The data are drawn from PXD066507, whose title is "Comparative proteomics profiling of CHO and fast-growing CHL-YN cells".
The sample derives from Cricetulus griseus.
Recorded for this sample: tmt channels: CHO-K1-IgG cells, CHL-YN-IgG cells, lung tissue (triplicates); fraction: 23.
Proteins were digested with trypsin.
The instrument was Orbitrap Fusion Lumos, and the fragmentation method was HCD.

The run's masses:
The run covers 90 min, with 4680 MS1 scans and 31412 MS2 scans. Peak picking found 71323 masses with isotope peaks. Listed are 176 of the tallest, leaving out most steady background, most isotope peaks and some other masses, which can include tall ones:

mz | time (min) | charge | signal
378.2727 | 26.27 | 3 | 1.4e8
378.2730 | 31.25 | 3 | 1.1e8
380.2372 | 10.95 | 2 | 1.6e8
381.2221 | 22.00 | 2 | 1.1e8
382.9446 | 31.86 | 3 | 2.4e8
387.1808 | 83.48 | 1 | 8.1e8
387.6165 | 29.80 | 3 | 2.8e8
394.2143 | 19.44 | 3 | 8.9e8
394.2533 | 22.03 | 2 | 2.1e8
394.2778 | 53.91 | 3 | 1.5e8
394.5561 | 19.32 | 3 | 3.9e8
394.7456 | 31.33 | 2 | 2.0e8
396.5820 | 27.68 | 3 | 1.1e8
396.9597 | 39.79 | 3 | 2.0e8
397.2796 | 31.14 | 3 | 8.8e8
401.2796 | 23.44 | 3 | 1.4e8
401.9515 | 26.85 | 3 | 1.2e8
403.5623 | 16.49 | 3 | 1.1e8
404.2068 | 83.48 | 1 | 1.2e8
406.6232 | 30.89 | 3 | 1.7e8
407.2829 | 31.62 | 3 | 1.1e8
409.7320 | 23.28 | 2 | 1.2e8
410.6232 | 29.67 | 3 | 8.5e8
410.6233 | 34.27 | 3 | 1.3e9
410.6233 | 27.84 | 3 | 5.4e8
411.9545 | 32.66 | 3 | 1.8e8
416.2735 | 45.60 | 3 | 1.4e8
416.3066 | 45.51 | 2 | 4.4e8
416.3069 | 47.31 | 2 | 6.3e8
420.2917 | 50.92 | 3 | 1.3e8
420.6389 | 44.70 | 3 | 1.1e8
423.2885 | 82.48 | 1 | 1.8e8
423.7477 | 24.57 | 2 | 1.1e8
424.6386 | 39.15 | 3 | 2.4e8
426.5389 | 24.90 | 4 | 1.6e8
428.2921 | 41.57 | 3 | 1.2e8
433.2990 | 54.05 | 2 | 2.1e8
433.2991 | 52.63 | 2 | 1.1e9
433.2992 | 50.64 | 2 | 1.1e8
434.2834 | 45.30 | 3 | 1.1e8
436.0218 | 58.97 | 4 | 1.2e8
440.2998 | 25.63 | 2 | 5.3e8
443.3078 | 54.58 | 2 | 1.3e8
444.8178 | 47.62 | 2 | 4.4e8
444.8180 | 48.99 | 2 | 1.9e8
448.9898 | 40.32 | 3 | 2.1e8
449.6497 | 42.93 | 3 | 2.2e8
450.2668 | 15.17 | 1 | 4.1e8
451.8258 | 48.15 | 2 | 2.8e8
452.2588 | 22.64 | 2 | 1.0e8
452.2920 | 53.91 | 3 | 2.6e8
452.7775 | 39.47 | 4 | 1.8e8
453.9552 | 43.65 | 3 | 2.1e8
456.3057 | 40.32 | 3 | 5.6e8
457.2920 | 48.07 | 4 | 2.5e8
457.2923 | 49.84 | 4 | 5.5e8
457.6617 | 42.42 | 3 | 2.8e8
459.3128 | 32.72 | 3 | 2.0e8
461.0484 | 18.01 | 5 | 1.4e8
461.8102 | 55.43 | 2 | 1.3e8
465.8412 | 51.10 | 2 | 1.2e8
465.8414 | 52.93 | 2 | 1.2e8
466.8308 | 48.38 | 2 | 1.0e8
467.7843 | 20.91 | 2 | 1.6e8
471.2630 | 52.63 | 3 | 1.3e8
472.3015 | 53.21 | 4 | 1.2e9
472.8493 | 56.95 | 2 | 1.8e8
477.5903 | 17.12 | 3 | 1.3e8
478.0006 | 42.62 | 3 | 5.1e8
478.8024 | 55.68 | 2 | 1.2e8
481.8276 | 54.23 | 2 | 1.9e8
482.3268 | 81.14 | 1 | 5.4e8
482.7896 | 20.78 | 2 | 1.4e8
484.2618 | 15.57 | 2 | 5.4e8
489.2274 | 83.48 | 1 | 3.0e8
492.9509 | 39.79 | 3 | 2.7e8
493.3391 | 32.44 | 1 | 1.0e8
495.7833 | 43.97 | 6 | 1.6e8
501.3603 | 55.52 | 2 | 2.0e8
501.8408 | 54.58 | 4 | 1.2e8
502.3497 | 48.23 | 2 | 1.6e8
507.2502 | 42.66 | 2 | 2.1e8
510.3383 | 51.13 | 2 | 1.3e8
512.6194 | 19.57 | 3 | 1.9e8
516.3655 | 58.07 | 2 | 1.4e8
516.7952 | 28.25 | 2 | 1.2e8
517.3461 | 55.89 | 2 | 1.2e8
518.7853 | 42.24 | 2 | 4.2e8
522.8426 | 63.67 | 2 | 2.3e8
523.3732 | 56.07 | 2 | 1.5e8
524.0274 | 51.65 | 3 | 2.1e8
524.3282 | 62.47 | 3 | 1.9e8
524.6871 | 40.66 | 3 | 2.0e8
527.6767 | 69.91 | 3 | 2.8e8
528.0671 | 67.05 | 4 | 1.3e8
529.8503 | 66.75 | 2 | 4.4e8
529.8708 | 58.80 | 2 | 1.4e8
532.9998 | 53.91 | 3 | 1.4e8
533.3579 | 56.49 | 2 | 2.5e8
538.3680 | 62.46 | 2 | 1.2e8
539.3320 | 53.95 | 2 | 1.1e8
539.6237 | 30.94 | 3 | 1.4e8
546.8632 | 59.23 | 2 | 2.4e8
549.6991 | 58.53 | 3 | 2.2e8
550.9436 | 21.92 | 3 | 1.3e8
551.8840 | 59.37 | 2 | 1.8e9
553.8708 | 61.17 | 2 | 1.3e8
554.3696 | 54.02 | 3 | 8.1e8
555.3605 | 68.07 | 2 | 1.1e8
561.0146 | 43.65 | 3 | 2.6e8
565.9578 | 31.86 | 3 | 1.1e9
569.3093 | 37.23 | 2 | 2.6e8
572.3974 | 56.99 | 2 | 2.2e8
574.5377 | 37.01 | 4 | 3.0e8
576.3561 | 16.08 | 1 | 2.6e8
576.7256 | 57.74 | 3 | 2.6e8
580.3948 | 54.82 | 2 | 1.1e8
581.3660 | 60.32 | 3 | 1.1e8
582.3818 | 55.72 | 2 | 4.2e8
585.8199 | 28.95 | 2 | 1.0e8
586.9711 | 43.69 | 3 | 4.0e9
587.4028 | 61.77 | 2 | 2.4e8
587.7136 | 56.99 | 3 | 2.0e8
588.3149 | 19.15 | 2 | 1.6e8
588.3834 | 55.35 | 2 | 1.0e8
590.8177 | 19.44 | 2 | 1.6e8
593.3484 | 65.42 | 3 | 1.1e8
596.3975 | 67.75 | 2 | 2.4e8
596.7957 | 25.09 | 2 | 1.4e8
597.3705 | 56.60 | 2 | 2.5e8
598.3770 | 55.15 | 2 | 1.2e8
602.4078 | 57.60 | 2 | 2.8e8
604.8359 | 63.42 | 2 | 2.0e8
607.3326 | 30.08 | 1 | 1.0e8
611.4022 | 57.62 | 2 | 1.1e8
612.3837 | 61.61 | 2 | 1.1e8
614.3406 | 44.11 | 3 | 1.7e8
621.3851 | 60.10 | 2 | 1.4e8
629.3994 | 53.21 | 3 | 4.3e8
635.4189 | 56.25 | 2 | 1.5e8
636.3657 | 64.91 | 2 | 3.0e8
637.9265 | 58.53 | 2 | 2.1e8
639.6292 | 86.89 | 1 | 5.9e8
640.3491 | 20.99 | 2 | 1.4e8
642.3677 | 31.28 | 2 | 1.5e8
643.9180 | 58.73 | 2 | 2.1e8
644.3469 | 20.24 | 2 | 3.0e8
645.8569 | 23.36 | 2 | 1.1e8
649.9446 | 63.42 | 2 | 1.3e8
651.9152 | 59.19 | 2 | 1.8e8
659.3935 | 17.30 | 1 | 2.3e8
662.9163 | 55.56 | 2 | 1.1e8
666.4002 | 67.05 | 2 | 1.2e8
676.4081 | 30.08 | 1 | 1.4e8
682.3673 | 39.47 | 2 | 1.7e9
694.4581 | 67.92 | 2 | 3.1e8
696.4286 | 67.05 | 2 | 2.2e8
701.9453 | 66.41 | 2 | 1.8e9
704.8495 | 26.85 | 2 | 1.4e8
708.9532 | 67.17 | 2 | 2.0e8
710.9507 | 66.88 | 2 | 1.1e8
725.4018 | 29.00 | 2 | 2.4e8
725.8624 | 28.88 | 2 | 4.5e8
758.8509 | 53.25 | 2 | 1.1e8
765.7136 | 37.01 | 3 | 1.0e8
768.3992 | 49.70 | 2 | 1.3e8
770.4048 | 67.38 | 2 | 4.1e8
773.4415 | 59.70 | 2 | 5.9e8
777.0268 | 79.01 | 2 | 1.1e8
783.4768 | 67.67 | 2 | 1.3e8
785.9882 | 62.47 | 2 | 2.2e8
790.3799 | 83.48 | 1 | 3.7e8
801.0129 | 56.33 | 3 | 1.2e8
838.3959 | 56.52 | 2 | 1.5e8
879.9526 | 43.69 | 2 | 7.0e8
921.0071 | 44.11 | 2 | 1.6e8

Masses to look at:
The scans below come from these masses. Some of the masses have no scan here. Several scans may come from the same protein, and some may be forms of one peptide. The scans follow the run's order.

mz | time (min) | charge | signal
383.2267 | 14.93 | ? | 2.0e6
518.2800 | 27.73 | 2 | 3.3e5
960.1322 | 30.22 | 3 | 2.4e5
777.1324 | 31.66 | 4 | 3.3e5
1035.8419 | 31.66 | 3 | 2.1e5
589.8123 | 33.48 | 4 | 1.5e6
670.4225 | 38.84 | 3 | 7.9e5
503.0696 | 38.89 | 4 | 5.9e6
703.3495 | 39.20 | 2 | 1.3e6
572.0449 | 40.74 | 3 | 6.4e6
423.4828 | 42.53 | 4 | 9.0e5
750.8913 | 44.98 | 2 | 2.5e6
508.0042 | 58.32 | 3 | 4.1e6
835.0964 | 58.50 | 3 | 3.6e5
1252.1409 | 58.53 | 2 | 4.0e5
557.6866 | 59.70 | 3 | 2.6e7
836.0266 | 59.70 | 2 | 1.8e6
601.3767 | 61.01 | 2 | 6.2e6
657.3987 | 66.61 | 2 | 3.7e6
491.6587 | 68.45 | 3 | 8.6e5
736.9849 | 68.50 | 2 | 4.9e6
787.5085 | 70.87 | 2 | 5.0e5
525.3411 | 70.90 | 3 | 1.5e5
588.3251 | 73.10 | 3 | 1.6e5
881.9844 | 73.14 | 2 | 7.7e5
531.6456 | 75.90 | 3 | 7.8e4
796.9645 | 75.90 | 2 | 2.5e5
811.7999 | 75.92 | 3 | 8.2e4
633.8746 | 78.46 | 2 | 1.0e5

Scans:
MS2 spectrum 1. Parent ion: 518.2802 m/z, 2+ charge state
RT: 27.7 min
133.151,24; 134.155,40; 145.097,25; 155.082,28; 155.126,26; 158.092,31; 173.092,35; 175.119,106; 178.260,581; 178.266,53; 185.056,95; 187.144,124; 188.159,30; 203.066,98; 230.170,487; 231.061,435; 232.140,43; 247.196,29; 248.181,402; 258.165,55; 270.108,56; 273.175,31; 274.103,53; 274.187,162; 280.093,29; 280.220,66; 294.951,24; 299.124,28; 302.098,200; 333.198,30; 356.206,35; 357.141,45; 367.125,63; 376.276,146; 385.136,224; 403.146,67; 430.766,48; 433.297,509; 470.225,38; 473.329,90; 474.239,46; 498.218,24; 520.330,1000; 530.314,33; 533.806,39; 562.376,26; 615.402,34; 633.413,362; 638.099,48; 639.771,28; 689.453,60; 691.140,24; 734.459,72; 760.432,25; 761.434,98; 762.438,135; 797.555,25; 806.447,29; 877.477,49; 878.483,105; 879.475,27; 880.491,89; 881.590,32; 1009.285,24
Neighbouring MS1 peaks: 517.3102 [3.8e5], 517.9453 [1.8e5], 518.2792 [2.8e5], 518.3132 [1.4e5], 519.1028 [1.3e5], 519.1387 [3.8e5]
Best hit: DDATLSGK[TMT6plex]
Conf.: almost certain, 99%
Assigned peaks:
145.10,int. AT-CO
155.08,int. AT-H2O
173.09,int. AT
203.07,a(2)+
230.17,intact tag
231.06,b(2)+
274.10,a(3)+
302.10,b(3)+
376.28,y(1)+
385.14,b(4)-H2O+
403.15,b(4)+
433.30,y(2)+
498.22,b(5)-H2O+
520.33,y(3)+
615.40,y(4)-H2O+
633.41,y(4)+
734.46,y(5)+

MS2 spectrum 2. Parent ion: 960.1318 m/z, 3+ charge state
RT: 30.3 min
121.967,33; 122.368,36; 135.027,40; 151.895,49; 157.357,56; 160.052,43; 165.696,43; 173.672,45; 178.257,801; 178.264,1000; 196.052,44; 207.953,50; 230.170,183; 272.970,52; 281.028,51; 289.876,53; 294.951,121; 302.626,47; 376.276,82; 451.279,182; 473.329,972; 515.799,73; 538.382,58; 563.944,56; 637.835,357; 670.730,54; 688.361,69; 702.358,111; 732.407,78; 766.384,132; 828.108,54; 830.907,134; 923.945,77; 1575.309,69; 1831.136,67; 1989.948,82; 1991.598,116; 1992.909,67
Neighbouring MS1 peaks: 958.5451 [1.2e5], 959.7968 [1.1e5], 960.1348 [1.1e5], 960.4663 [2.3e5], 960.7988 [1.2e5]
Best hit: [TMT6plex]-QK[TMT6plex]AN[Deamidated]EEDEQEEGGDGASGDPK[TMT6plex]
Conf.: highly likely, 90%
Not ruled out: [TMT6plex]-Q[Deamidated]K[TMT6plex]ANEEDEQEEGGDGASGDPK[TMT6plex] [less likely, 10%]
Assigned peaks, assuming the first:
230.17,intact tag
376.28,y(1)+
451.28,b(4)++
473.33,y(2)+
515.80,b(5)++
637.84,b(7)++
702.36,b(8)++
732.41,y(5)+
766.38,b(9)++
830.91,b(10)++
923.95,b(12)++

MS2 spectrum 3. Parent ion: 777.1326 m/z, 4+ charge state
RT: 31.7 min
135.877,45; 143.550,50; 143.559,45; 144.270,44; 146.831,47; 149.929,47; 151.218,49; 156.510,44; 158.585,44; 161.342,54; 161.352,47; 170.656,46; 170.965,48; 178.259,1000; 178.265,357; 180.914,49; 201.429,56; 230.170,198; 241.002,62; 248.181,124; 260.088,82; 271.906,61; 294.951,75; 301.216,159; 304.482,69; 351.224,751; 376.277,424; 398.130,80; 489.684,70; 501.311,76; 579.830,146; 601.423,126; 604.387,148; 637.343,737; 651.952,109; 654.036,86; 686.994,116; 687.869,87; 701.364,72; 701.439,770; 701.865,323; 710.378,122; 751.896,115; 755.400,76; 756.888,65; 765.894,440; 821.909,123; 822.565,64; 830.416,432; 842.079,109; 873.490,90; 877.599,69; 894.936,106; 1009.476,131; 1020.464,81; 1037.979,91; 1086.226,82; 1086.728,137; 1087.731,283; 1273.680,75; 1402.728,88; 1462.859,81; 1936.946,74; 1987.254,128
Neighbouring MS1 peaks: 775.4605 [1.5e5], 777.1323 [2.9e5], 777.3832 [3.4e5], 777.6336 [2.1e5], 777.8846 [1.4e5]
Best hit: [TMT6plex]-QK[TMT6plex]ANEEDEQEEGGDGASGDPK[Succinyl]K[TMT6plex]
Conf.: highly likely, 90%
Assigned peaks:
230.17,intact tag
260.09,int. SGD
351.22,y(3)++
376.28,y(1)+
579.83,b(6)++
604.39,y(2)+
637.34,b(7)++
701.44,y(3)+
701.87,b(8)++
756.89,b(9)-H2O++
765.89,b(9)++
821.91,b(10)-NH3++
830.42,b(10)++
873.49,y(5)+
894.94,b(11)++
1009.48,b(14)++
1037.98,b(15)++
1273.68,b(7)+
1402.73,b(8)+

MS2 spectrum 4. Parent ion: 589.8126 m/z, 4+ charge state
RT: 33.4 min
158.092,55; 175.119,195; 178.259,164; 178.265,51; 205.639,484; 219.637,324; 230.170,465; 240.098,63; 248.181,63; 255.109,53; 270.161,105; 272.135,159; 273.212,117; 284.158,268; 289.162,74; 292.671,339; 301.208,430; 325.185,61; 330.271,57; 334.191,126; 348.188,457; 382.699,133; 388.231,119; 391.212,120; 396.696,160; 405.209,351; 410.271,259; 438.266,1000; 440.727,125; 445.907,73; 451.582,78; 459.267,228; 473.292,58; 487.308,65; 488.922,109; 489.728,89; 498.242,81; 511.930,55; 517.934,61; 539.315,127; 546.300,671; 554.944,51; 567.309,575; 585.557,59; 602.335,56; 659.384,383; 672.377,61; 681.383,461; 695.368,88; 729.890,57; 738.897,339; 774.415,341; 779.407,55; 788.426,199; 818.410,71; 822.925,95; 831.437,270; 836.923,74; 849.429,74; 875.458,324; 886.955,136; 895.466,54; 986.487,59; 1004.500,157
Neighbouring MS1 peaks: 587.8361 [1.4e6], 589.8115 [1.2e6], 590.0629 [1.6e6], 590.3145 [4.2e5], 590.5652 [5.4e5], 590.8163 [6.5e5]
Best hit: [TMT6plex]-AHEQNADK[TMT6plex]ESELSAVNR
Conf.: almost certain, 99%
Assigned peaks:
158.09,y(1)-NH3+
175.12,y(1)+
219.64,b(2)++
230.17,intact tag
272.14,y(2)-NH3+
273.21,a(1)+
284.16,b(3)++
289.16,y(2)+
301.21,b(1)+
348.19,b(4)++
388.23,y(3)+
396.70,b(5)-NH3++
405.21,b(5)++
410.27,a(2)+
438.27,b(2)+
440.73,b(6)++
451.58,b(8)+++
459.27,y(4)+
473.29,int. DK[TMT6plex]
487.31,int. K[TMT6plex]E
489.73,b(7)-NH3++
498.24,b(7)++
539.32,a(3)+
546.30,y(5)+
567.31,b(3)+
585.56,p-NH3++++
602.34,int. DK[TMT6plex]E
659.38,y(6)+
672.38,y(10)-H2O++
681.38,y(10)++
695.37,b(4)+
729.89,y(11)-H2O++
738.90,y(11)++
774.42,y(12)++
788.43,y(7)+
822.93,y(13)-NH3++
831.44,y(13)++
849.43,b(11)++
875.46,y(8)+
886.96,y(14)-NH3++
895.47,y(14)++
986.49,y(9)-H2O+
1004.50,y(9)+

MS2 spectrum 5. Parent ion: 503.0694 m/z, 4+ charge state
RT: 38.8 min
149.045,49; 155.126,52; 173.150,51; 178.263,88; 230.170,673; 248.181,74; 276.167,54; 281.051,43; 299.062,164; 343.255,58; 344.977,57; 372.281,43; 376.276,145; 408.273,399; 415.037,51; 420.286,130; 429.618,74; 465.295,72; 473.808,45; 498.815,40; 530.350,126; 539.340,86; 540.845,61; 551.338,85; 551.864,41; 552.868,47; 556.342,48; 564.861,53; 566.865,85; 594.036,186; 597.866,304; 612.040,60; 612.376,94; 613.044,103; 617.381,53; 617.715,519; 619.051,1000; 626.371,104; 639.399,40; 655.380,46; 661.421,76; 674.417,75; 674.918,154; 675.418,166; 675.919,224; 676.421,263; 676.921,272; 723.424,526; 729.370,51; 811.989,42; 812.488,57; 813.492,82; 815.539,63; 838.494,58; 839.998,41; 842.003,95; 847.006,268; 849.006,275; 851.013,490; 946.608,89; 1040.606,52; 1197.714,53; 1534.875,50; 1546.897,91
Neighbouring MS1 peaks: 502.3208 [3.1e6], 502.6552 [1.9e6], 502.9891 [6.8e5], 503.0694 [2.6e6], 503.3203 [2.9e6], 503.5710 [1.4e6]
Best hit: [TMT6plex]-LK[TMT6plex]DNK[TMT6plex]PSYK[TMT6plex]
Conf.: almost certain, 99%
Assigned peaks:
230.17,intact tag
343.26,b(1)+
376.28,y(1)+
408.27,b(3)++
429.62,b(5)+++
465.30,b(4)++
498.82,p-NH3++++
539.34,y(2)+
540.85,y(5)++
556.34,y(8)+++
597.87,y(6)++
626.37,y(3)+
655.38,y(7)++
723.42,y(4)+
815.54,b(3)+

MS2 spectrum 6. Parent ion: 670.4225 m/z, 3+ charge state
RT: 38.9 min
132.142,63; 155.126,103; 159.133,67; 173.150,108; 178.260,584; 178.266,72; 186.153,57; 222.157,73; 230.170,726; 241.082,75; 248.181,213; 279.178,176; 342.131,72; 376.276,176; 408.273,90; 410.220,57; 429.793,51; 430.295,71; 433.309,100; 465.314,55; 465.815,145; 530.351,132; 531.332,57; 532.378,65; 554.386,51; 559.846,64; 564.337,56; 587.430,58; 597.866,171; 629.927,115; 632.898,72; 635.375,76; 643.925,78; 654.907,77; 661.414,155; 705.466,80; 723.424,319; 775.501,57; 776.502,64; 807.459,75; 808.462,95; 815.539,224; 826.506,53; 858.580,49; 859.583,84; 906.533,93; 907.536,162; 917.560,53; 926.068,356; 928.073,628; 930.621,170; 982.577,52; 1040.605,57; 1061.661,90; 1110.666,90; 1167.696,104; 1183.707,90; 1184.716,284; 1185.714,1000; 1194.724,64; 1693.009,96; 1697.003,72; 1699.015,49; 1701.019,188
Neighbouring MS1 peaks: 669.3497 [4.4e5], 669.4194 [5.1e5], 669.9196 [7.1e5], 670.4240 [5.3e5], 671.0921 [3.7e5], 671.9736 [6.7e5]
The same neutral mass as scan 5, in a different charge state and at about the same time. The peaks in common include that scan's b(3)+, b(3)++, y(1)+, y(4)+ and y(6)++.
Best hit: [TMT6plex]-LK[TMT6plex]DNK[TMT6plex]PSYK[TMT6plex]
Conf.: more likely than not, 80%
Assigned peaks:
230.17,intact tag
376.28,y(1)+
408.27,b(3)++
597.87,y(6)++
643.93,b(5)++
723.42,y(4)+
815.54,b(3)+
1194.72,y(6)+

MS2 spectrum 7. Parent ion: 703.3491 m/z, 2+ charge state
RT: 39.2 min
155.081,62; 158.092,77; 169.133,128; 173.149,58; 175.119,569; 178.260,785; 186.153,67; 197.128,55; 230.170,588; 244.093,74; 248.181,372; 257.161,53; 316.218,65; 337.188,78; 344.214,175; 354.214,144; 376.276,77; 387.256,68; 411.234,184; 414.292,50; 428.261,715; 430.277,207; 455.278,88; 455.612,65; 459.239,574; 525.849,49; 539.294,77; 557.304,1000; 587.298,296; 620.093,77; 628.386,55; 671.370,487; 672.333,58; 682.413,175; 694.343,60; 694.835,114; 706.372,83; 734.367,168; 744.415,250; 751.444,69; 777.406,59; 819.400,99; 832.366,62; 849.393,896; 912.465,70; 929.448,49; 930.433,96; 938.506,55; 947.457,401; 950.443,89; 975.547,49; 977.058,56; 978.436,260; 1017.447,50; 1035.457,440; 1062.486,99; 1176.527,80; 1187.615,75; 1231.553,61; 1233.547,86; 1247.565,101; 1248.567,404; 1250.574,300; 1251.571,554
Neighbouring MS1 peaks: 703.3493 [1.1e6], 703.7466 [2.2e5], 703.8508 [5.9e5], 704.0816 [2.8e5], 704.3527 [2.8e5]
Best hit: [TMT6plex]-NDQFDEGPVR
Conf.: almost certain, 99%
Assigned peaks:
155.08,int. GP
158.09,y(1)-NH3+
169.13,int. PV-CO
175.12,y(1)+
197.13,int. PV
230.17,intact tag
244.09,int. DQ
257.16,y(2)-NH3+
316.22,a(1)+
344.21,b(1)+
354.21,y(3)-NH3+
411.23,y(4)-NH3+
428.26,y(4)+
459.24,b(2)+
539.29,y(5)-H2O+
557.30,y(5)+
587.30,b(3)+
672.33,y(6)+
694.34,p-H2O++
694.84,p-NH3++
706.37,a(4)+
734.37,b(4)+
819.40,y(7)+
832.37,b(5)-NH3+
849.39,b(5)+
929.45,y(8)-H2O+
930.43,y(8)-NH3+
947.46,y(8)+
950.44,a(6)+
978.44,b(6)+
1017.45,b(7)-H2O+
1035.46,b(7)+
1062.49,y(9)+

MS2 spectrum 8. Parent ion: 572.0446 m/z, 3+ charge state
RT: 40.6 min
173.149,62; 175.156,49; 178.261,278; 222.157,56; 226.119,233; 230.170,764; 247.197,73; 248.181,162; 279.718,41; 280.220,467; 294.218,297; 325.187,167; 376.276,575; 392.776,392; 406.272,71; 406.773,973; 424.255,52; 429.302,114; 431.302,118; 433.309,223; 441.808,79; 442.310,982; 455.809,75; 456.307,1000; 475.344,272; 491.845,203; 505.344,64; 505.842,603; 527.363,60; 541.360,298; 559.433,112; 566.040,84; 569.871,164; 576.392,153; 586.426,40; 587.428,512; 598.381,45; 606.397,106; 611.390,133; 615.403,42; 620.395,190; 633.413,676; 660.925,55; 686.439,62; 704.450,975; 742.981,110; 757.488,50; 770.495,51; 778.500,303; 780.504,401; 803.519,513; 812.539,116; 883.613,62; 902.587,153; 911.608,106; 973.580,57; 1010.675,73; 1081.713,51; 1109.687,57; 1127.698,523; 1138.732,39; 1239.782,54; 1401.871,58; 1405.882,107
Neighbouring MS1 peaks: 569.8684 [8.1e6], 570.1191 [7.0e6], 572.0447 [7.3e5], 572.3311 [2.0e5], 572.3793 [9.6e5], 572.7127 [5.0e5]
Best hit: [TMT6plex]-K[TMT6plex]PQVVAGTVK[TMT6plex]
Conf.: almost certain, 99%
Assigned peaks:
226.12,int. PQ
230.17,intact tag
294.22,b(1)++
325.19,int. PQV
376.28,y(1)+
406.77,b(3)++
424.26,int. PQVV
456.31,b(4)++
475.34,y(2)+
505.84,b(5)++
541.36,b(6)++
559.43,a(1)+
566.04,p-H2O+++
569.87,b(7)++
576.39,y(3)+
587.43,b(1)+
611.39,b(8)-H2O++
615.40,y(4)-H2O+
620.40,b(8)++
633.41,y(4)+
660.93,b(9)-H2O++
686.44,y(5)-H2O+
704.45,y(5)+
803.52,y(6)+
812.54,b(3)+
883.61,a(4)+
902.59,y(7)+
911.61,b(4)+
1010.68,b(5)+
1081.71,b(6)+
1109.69,y(9)-H2O+
1127.70,y(9)+
1138.73,b(7)+
1239.78,b(8)+

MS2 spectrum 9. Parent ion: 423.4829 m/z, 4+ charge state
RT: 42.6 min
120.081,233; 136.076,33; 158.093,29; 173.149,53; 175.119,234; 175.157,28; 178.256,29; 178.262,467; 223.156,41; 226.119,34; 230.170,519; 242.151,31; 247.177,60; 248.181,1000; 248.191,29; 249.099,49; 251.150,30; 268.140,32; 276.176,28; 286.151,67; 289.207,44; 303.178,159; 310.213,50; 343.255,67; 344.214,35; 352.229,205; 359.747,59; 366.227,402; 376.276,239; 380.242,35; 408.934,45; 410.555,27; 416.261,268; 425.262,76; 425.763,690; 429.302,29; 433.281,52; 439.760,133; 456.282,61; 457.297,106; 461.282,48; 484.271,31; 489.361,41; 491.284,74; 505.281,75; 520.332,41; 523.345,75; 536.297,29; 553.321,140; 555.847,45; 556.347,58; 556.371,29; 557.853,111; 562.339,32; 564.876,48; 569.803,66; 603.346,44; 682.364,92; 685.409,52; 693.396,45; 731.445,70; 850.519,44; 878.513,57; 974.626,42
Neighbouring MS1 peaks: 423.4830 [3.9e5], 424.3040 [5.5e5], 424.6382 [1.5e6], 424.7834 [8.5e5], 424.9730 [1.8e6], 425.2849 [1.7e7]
Best hit: unknown

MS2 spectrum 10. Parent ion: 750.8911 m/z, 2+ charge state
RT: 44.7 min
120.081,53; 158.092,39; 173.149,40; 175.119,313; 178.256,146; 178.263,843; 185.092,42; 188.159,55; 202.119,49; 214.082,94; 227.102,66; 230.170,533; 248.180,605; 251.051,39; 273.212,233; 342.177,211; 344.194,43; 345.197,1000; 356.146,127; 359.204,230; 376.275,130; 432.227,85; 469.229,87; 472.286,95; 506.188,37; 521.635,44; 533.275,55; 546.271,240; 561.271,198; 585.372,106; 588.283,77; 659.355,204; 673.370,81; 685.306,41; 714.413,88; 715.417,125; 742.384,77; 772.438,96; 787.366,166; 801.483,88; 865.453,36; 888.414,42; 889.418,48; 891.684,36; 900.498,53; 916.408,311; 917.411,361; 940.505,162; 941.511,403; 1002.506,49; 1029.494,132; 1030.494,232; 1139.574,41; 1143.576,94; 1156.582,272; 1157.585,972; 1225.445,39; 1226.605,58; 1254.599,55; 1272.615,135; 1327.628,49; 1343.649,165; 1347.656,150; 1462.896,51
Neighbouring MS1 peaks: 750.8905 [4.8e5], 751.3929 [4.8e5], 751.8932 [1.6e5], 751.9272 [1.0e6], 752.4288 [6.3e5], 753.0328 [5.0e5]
Best hit: [TMT6plex]-N[Deamidated]SEPEEIIPSR
Conf.: almost certain, 99%
Assigned peaks:
158.09,y(1)-NH3+
175.12,y(1)+
230.17,intact tag
342.18,y(3)-NH3+
345.20,b(1)+
356.15,int. EPE
359.20,y(3)+
432.23,b(2)+
469.23,int. PEEI
472.29,y(4)+
533.28,a(3)+
561.27,b(3)+
585.37,y(5)+
714.41,y(6)+
787.37,b(5)+
888.41,a(6)+
916.41,b(6)+
917.41,b(6)+ 13C
940.51,y(8)+
1029.49,b(7)+
1156.58,y(10)+

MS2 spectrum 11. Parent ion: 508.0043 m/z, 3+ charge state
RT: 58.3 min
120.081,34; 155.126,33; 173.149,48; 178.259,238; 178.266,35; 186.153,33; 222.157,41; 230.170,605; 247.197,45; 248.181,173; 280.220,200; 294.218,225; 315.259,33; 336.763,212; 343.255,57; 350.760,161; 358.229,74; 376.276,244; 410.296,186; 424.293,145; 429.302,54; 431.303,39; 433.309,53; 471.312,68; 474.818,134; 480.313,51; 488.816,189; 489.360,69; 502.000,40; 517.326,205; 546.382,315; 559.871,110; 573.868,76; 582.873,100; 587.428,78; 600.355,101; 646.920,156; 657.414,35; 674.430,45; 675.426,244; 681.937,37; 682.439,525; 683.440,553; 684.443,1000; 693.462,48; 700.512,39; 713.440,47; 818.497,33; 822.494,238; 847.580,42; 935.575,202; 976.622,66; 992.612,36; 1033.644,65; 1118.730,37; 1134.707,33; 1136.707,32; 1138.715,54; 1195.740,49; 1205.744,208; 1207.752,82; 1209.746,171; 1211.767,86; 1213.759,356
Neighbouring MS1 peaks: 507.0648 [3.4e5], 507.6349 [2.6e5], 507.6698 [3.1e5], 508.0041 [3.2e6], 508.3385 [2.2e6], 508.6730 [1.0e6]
Best hit: [TMT6plex]-K[TMT6plex]LFEGLK[TMT6plex]
Conf.: highly likely, 95%
Assigned peaks:
120.08,imm(F)
230.17,intact tag
294.22,b(1)++
350.76,b(2)++
376.28,y(1)+
424.29,b(3)++
488.82,b(4)++
489.36,y(2)+
502.00,p-H2O+++
517.33,b(5)++
546.38,y(3)+
573.87,b(6)++
587.43,b(1)+
657.41,y(4)-H2O+
675.43,y(4)+
700.51,b(2)+
822.49,y(5)+
847.58,b(3)+
935.58,y(6)+
976.62,b(4)+
1033.64,b(5)+

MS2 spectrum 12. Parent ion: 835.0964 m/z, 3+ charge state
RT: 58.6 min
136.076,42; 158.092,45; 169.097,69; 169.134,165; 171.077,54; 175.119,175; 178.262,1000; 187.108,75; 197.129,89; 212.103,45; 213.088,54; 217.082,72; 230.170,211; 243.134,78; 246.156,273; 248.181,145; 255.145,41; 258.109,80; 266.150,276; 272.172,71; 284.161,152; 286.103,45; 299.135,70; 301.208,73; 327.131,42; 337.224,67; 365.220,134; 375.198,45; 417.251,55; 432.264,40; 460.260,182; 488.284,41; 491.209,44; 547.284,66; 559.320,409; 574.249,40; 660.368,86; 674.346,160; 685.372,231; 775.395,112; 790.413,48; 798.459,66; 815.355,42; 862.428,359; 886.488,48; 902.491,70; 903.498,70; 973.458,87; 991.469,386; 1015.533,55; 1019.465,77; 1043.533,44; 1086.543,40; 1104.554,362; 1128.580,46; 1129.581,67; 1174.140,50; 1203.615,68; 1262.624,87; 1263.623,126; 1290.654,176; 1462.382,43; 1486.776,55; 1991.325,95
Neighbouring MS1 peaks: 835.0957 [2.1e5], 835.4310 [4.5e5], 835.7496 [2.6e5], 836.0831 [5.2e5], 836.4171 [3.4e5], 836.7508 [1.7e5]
Best hit: [TMT6plex]-TEPQLSENLGTSDLELSTSPR
Conf.: almost certain, 99%
Assigned peaks:
158.09,y(1)-NH3+
175.12,y(1)+
230.17,intact tag
255.15,y(2)-NH3+
272.17,y(2)+
432.26,a(2)+
460.26,b(2)+
547.28,y(5)+
660.37,y(6)+
685.37,b(4)+
798.46,b(5)+
902.49,y(8)+
903.50,y(8)+ 13C
1086.54,y(10)-H2O+
1104.55,y(10)+
1128.58,b(8)+
1262.62,y(12)+
1263.62,y(12)+ 13C

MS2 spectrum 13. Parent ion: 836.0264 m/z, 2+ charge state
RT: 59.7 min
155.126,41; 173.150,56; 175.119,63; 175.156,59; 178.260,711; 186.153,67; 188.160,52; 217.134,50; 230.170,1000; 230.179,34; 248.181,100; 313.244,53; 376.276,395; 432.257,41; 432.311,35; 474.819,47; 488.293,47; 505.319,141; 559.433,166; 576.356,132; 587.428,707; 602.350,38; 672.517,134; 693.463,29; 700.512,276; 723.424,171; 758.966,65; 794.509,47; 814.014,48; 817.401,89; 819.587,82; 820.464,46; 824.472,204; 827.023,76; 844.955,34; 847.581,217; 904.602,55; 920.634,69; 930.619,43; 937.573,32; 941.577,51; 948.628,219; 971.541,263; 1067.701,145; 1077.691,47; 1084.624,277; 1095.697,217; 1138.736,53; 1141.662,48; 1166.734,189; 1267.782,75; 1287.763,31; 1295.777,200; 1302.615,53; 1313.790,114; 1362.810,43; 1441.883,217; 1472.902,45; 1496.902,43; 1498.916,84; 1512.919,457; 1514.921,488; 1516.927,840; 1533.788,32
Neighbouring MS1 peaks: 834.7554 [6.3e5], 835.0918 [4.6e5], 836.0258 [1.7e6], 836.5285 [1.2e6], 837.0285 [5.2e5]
Best hit: [TMT6plex]-K[TMT6plex]IFTFAEK[TMT6plex]
Conf.: almost certain, 99%
Assigned peaks:
230.17,intact tag
376.28,y(1)+
474.82,b(4)++
488.29,y(2)-NH3+
505.32,y(2)+
559.43,a(1)+
576.36,y(3)+
587.43,b(1)+
672.52,a(2)+
700.51,b(2)+
723.42,y(4)+
819.59,a(3)+
824.47,y(5)+
827.02,p-H2O++
847.58,b(3)+
920.63,a(4)+
930.62,b(4)-H2O+
948.63,b(4)+
971.54,y(6)+
1067.70,a(5)+
1077.69,b(5)-H2O+
1084.62,y(7)+
1095.70,b(5)+
1138.74,a(6)+
1166.73,b(6)+
1267.78,a(7)+
1295.78,b(7)+

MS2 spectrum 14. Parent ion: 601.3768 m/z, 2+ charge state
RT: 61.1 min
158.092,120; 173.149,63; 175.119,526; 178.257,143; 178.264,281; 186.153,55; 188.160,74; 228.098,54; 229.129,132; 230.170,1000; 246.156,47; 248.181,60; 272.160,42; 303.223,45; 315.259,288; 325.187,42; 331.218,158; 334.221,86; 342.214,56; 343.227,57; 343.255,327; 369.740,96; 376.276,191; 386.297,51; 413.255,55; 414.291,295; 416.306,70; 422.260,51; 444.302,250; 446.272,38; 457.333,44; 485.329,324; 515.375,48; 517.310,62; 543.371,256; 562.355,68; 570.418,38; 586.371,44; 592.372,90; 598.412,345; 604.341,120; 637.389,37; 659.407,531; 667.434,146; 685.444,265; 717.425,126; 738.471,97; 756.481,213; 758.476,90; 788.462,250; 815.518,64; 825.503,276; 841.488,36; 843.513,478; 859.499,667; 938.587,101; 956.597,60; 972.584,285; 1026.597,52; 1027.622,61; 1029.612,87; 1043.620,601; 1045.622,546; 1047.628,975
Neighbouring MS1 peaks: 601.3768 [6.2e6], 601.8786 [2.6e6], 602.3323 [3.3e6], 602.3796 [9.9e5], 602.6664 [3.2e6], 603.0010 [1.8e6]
Best hit: [TMT6plex]-LAALSASLAR
Conf.: almost certain, 99%
Assigned peaks:
158.09,y(1)-NH3+
175.12,y(1)+
229.13,y(2)-NH3+
230.17,intact tag
246.16,y(2)+
272.16,int. ALS
315.26,a(1)+
342.21,y(3)-NH3+
343.26,b(1)+
386.30,a(2)+
414.29,b(2)+
446.27,y(4)+
457.33,a(3)+
485.33,b(3)+
517.31,y(5)+
570.42,a(4)+
592.37,p-H2O++
598.41,b(4)+
604.34,y(6)+
667.43,b(5)-H2O+
685.44,b(5)+
717.43,y(7)+
738.47,b(6)-H2O+
756.48,b(6)+
788.46,y(8)+
815.52,a(7)+
825.50,b(7)-H2O+
841.49,y(9)-H2O+
843.51,b(7)+
859.50,y(9)+
938.59,b(8)-H2O+
956.60,b(8)+

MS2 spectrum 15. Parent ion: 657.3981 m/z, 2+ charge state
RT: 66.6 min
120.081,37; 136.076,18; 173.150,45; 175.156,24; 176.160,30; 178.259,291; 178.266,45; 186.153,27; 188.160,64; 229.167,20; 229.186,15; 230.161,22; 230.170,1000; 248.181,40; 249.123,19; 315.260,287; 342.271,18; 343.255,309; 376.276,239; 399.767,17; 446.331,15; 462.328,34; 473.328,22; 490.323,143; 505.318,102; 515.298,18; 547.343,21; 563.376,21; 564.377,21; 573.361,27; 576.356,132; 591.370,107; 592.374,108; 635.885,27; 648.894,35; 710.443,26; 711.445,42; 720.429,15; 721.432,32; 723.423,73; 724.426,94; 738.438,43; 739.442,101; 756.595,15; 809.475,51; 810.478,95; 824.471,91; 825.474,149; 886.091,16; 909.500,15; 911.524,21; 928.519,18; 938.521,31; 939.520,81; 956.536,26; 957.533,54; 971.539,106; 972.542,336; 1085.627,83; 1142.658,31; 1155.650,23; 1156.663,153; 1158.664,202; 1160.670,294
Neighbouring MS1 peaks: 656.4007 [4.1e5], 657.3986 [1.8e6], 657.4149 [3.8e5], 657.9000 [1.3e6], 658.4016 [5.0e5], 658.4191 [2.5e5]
Against scan 13, this peptide measures about 357.26 Da lighter. The peaks in common include scan 13's y(1)+, y(2)+, y(3)+, y(4)+, y(5)+ and y(6)+. Shifted by that mass: that scan's b(2)+ to 343.26 (b(1)+ here), b(3)+ to 490.32 (b(2)+ here), b(4)+ to 591.37 (b(3)+ here), b(5)+ to 738.44 (b(4)+ here), b(6)+ to 809.48 (b(5)+ here).
Best hit: [TMT6plex]-IFTFAEK[TMT6plex]
Conf.: almost certain, 99%
Assigned peaks:
120.08,imm(F)
230.17,intact tag
315.26,a(1)+
343.26,b(1)+
376.28,y(1)+
462.33,a(2)+
490.32,b(2)+
505.32,y(2)+
563.38,a(3)+
573.36,b(3)-H2O+
576.36,y(3)+
591.37,b(3)+
710.44,a(4)+
720.43,b(4)-H2O+
723.42,y(4)+
738.44,b(4)+
809.48,b(5)+
824.47,y(5)+
938.52,b(6)+
971.54,y(6)+

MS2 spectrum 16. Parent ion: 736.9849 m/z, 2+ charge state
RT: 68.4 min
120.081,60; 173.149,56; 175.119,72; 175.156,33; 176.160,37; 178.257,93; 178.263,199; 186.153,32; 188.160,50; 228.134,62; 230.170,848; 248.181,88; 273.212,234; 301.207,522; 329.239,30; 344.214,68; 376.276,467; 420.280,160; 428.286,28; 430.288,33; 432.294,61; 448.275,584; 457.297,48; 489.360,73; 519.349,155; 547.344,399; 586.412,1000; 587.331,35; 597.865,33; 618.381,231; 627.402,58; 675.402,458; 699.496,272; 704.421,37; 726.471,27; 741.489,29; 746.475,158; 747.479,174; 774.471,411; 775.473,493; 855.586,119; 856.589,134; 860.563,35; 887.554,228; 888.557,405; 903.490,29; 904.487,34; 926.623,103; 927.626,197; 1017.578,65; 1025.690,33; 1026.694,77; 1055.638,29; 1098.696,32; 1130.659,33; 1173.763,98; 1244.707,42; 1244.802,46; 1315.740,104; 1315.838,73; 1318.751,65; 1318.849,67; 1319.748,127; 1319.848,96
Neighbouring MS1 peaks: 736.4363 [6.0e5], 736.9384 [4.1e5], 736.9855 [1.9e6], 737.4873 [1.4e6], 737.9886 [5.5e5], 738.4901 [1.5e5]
Best hit: [TMT6plex]-AFVAGVLPLK[TMT6plex]
Conf.: almost certain, 99%
Assigned peaks:
120.08,imm(F)
228.13,int. VAG
230.17,intact tag
273.21,a(1)+
301.21,b(1)+
376.28,y(1)+
420.28,a(2)+
448.28,b(2)+
489.36,y(2)+
519.35,a(3)+
547.34,b(3)+
586.41,y(3)+
618.38,b(4)+
675.40,b(5)+
699.50,y(4)+
746.48,a(6)+
774.47,b(6)+
855.59,y(6)+
887.55,b(7)+
926.62,y(7)+
1025.69,y(8)+

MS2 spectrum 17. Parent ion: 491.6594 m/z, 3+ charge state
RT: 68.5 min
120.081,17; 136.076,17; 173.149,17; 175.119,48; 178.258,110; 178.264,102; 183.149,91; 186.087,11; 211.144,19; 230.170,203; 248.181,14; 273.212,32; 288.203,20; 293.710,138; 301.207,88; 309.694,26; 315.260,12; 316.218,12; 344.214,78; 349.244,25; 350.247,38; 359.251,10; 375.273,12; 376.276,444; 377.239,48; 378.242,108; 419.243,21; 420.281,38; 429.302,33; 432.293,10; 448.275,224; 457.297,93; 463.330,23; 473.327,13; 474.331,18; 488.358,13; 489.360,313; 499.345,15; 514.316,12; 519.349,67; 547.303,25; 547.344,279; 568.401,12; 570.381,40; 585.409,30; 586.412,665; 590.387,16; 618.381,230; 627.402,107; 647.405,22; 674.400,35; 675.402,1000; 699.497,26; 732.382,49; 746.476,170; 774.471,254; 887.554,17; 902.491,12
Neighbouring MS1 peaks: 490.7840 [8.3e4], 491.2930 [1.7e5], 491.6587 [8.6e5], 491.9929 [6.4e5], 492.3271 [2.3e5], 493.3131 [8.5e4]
The same neutral mass as scan 16, at another charge and at about the same time. Recurring here: that scan's b(4)+, b(5)+, b(6)+, b(7)+, y(1)+, y(2)+, y(3)+ and y(4)+.
Best hit: [TMT6plex]-AFVAGVLPLK[TMT6plex]
Conf.: almost certain, 99%
Assigned peaks:
120.08,imm(F)
183.15,int. LP-CO
211.14,int. LP
230.17,intact tag
273.21,a(1)+
293.71,y(3)++
301.21,b(1)+
359.25,y(1)-NH3+
376.28,y(1)+
420.28,a(2)+
448.28,b(2)+
489.36,y(2)+
519.35,a(3)+
547.34,b(3)+
568.40,y(3)-H2O+
586.41,y(3)+
590.39,a(4)+
618.38,b(4)+
647.41,a(5)+
675.40,b(5)+
699.50,y(4)+
746.48,a(6)+
774.47,b(6)+
887.55,b(7)+

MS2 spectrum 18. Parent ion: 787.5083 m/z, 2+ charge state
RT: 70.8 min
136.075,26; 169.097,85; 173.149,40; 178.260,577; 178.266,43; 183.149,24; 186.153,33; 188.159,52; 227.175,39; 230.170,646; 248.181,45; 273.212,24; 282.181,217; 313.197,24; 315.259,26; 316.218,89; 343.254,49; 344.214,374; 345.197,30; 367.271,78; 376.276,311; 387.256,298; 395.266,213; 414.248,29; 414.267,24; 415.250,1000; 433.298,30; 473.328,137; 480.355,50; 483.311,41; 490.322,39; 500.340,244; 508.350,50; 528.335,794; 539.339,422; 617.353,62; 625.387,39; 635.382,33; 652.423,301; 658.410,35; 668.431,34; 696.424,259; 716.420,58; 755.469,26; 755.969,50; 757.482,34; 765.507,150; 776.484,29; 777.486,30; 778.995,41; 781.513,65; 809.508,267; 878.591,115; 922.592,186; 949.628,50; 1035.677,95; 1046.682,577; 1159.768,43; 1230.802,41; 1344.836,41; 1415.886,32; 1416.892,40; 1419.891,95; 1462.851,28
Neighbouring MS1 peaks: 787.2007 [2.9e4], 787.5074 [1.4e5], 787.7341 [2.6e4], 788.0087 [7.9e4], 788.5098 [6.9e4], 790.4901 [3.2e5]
Best hit: [TMT6plex]-NALPALLIYK[TMT6plex]
Conf.: almost certain, 99%
Assigned peaks:
136.08,imm(Y)
169.10,int. PA
227.18,int. LL
230.17,intact tag
282.18,int. ALP
316.22,a(1)+
344.21,b(1)+
376.28,y(1)+
387.26,a(2)+
395.27,int. LPAL
415.25,b(2)+
500.34,a(3)+
508.35,int. PALLI
528.34,b(3)+
539.34,y(2)+
625.39,b(4)+
652.42,y(3)+
668.43,a(5)+
696.42,b(5)+
765.51,y(4)+
779.00,p-NH3++
781.51,a(6)+
809.51,b(6)+
878.59,y(5)+
922.59,b(7)+
949.63,y(6)+
1035.68,b(8)+
1046.68,y(7)+
1159.77,y(8)+
1230.80,y(9)+

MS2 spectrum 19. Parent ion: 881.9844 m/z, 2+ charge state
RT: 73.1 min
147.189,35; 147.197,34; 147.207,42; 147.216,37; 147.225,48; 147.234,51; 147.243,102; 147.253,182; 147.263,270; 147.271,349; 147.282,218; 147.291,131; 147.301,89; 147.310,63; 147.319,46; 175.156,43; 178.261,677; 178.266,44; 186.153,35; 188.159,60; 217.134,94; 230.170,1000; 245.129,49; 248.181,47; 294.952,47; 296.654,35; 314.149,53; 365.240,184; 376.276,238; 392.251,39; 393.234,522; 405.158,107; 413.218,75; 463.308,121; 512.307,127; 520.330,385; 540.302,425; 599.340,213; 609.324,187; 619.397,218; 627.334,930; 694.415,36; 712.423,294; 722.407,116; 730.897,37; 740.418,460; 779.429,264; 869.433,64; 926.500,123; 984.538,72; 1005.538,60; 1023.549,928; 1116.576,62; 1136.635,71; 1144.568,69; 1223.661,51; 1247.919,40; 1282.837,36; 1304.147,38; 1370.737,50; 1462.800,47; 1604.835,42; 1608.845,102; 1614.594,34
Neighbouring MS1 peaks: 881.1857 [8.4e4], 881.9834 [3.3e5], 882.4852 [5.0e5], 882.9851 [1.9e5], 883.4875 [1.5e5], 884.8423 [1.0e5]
Best hit: [TMT6plex]-YFSLPFC[Carbamidomethyl]VGSK[TMT6plex]
Conf.: almost certain, 99%
Assigned peaks:
217.13,int. PF-CO
230.17,intact tag
245.13,int. PF
365.24,a(1)+
376.28,y(1)+
393.23,b(1)+
405.16,int. PFC[Carbamidomethyl]
463.31,y(2)+
512.31,a(2)+
520.33,y(3)+
540.30,b(2)+
599.34,a(3)+
609.32,b(3)-H2O+
619.40,y(4)+
627.33,b(3)+
712.42,a(4)+
722.41,b(4)-H2O+
740.42,b(4)+
779.43,y(5)+
926.50,y(6)+
984.54,b(6)+
1005.54,y(7)-H2O+
1023.55,y(7)+
1116.58,a(7)+
1136.64,y(8)+
1144.57,b(7)+
1223.66,y(9)+
1370.74,y(10)+

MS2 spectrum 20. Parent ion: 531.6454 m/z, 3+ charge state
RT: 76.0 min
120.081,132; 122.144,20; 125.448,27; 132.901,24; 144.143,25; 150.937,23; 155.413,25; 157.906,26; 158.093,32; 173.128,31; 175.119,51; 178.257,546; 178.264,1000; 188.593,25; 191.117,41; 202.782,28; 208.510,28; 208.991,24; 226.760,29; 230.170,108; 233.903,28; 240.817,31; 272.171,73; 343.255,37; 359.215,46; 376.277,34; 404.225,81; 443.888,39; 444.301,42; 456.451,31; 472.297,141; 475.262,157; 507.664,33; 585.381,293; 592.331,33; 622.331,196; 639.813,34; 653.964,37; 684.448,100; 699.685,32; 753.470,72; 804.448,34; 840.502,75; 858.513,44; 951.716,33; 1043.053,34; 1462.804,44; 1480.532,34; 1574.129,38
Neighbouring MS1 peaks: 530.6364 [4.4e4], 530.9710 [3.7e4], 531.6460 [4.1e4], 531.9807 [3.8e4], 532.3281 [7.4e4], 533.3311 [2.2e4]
Best hit: [TMT6plex]-ELLVSSIFAAASR
Conf.: almost certain, 99%
Assigned peaks:
120.08,imm(F)
158.09,y(1)-NH3+
175.12,y(1)+
230.17,intact tag
359.22,b(1)+
404.23,y(4)+
444.30,a(2)+
472.30,b(2)+
475.26,y(5)+
585.38,b(3)+
622.33,y(6)+
684.45,b(4)+
753.47,b(5)-H2O+
840.50,b(6)-H2O+
858.51,b(6)+

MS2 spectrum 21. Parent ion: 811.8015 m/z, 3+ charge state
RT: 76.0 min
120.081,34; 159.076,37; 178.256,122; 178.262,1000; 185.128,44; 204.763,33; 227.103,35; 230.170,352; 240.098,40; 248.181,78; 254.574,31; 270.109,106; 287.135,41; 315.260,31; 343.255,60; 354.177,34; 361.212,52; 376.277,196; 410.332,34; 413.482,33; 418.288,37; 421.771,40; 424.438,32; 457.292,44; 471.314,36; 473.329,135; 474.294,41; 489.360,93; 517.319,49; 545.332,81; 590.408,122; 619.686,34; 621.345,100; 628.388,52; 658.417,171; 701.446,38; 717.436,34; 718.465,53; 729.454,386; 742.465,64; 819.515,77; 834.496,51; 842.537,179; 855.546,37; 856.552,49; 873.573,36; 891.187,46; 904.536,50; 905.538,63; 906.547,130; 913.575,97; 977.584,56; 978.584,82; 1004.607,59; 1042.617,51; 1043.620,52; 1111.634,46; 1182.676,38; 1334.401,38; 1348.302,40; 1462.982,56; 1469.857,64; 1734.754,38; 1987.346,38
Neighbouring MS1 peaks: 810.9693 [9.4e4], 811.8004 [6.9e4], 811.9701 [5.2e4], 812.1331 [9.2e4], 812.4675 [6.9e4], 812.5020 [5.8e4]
Best hit: [TMT6plex]-MLALALAESAQQASTQTLK[TMT6plex]
Conf.: almost certain, 99%
Assigned peaks:
230.17,intact tag
287.14,int. SAQ
361.21,b(1)+
376.28,y(1)+
474.29,b(2)+
489.36,y(2)+
545.33,b(3)+
590.41,y(3)+
658.42,b(4)+
701.45,y(4)-NH3+
718.47,y(4)+
729.45,b(5)+
819.52,y(5)+
842.54,b(6)+
906.55,y(6)+
913.58,b(7)+
977.58,y(7)+
1042.62,b(8)+
1043.62,b(8)+ 13C
1111.63,b(9)-H2O+
1182.68,b(10)-H2O+

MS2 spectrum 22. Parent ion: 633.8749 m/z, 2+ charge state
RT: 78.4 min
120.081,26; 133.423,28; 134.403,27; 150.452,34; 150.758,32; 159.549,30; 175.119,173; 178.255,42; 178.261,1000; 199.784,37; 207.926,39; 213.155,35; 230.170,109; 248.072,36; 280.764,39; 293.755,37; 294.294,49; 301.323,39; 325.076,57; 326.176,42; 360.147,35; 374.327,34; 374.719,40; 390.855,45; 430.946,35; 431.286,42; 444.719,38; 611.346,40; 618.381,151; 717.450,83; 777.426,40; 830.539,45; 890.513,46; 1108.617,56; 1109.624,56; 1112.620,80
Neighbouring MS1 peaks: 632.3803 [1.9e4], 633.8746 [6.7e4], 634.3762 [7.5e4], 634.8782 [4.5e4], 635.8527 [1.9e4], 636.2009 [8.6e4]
Best hit: [TMT6plex]-FLQVLFDR
Conf.: almost certain, 99%
Assigned peaks:
120.08,imm(F)
175.12,y(1)+
230.17,intact tag
618.38,b(3)+
717.45,b(4)+
777.43,y(6)+
830.54,b(5)+
890.51,y(7)+

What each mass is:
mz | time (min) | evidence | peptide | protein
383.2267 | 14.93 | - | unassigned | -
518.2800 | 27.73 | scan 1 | DDATLSGK[TMT6plex] | Heat-and acid-stable phosphoprotein (A0A061I927)
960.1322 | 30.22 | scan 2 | [TMT6plex]-QK[TMT6plex]AN[Deamidated]EEDEQEEGGDGASGDPK[TMT6plex] (site uncertain) | Heat-and acid-stable phosphoprotein (A0A061I927)
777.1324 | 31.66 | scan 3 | [TMT6plex]-QK[TMT6plex]ANEEDEQEEGGDGASGDPK[Succinyl]K[TMT6plex] | Heat-and acid-stable phosphoprotein (A0A061I927)
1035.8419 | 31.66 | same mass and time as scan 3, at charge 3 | [TMT6plex]-QK[TMT6plex]ANEEDEQEEGGDGASGDPK[Succinyl]K[TMT6plex] | Heat-and acid-stable phosphoprotein (A0A061I927)
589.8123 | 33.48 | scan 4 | [TMT6plex]-AHEQNADK[TMT6plex]ESELSAVNR | Arhgap21
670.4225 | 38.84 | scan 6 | [TMT6plex]-LK[TMT6plex]DNK[TMT6plex]PSYK[TMT6plex] (uncertain) | Pes1, if the peptide is right
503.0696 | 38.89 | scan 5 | [TMT6plex]-LK[TMT6plex]DNK[TMT6plex]PSYK[TMT6plex] | Pes1
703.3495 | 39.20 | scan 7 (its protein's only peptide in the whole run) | [TMT6plex]-NDQFDEGPVR | Pigq (rests on one peptide)
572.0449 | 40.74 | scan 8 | [TMT6plex]-K[TMT6plex]PQVVAGTVK[TMT6plex] | Pes1
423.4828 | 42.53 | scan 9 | unassigned | -
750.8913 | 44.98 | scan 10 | [TMT6plex]-N[Deamidated]SEPEEIIPSR | Yars1
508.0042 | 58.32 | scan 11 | [TMT6plex]-K[TMT6plex]LFEGLK[TMT6plex] | Pes1
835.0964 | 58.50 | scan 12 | [TMT6plex]-TEPQLSENLGTSDLELSTSPR | Arhgap21
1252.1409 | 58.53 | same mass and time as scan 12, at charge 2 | [TMT6plex]-TEPQLSENLGTSDLELSTSPR | Arhgap21
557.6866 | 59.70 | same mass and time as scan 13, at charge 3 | [TMT6plex]-K[TMT6plex]IFTFAEK[TMT6plex] | Yars1
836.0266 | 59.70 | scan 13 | [TMT6plex]-K[TMT6plex]IFTFAEK[TMT6plex] | Yars1
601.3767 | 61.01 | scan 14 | [TMT6plex]-LAALSASLAR | Pes1
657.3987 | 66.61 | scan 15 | [TMT6plex]-IFTFAEK[TMT6plex] | Yars1
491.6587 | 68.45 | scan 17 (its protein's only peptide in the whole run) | [TMT6plex]-AFVAGVLPLK[TMT6plex] | RNA 3'-terminal phosphate cyclase (A0A9J7F9S2) (rests on one peptide)
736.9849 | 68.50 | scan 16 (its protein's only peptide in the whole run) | [TMT6plex]-AFVAGVLPLK[TMT6plex] | RNA 3'-terminal phosphate cyclase (A0A9J7F9S2) (rests on one peptide)
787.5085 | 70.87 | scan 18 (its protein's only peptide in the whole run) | [TMT6plex]-NALPALLIYK[TMT6plex] | Pdcl (rests on one peptide)
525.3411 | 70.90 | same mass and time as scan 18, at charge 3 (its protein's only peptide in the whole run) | [TMT6plex]-NALPALLIYK[TMT6plex] | Pdcl (rests on one peptide)
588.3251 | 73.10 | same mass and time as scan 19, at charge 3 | [TMT6plex]-YFSLPFC[Carbamidomethyl]VGSK[TMT6plex] | Tm9sf3
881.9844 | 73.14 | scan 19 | [TMT6plex]-YFSLPFC[Carbamidomethyl]VGSK[TMT6plex] | Tm9sf3
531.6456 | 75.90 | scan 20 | [TMT6plex]-ELLVSSIFAAASR | Arhgap21
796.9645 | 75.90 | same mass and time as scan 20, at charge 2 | [TMT6plex]-ELLVSSIFAAASR | Arhgap21
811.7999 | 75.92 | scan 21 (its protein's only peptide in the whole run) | [TMT6plex]-MLALALAESAQQASTQTLK[TMT6plex] | Arhgap32 (rests on one peptide)
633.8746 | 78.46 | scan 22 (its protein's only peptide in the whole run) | [TMT6plex]-FLQVLFDR | Fhip2b (rests on one peptide)

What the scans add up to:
- Scans 1, 2 and 3: 3 peptides of Heat-and acid-stable phosphoprotein (H671_4g11474, A0A061I927). These scans cover residues 52-73 and 185-192 of its 201 residues.
- Scans 4, 12 and 20: 3 peptides of Rho GTPase-activating protein 21 (Arhgap21, A0A9J7FN43). These scans cover residues 696-716, 1412-1424 and 1818-1834 of its 1956 residues.
- Scans 5, 8, 11 and 14: 4 peptides of Pescadillo homolog (Pes1, A0A9J7EZ23). These scans cover residues 107-115, 276-285, 324-330 and 509-518 of its 589 residues. Scan 6 may belong here too.
- Scans 10, 13 and 15: 3 peptides of Tyrosine--tRNA ligase (Yars1, A0A8C2LU27). These scans cover residues 226-233 and 393-403 of its 564 residues.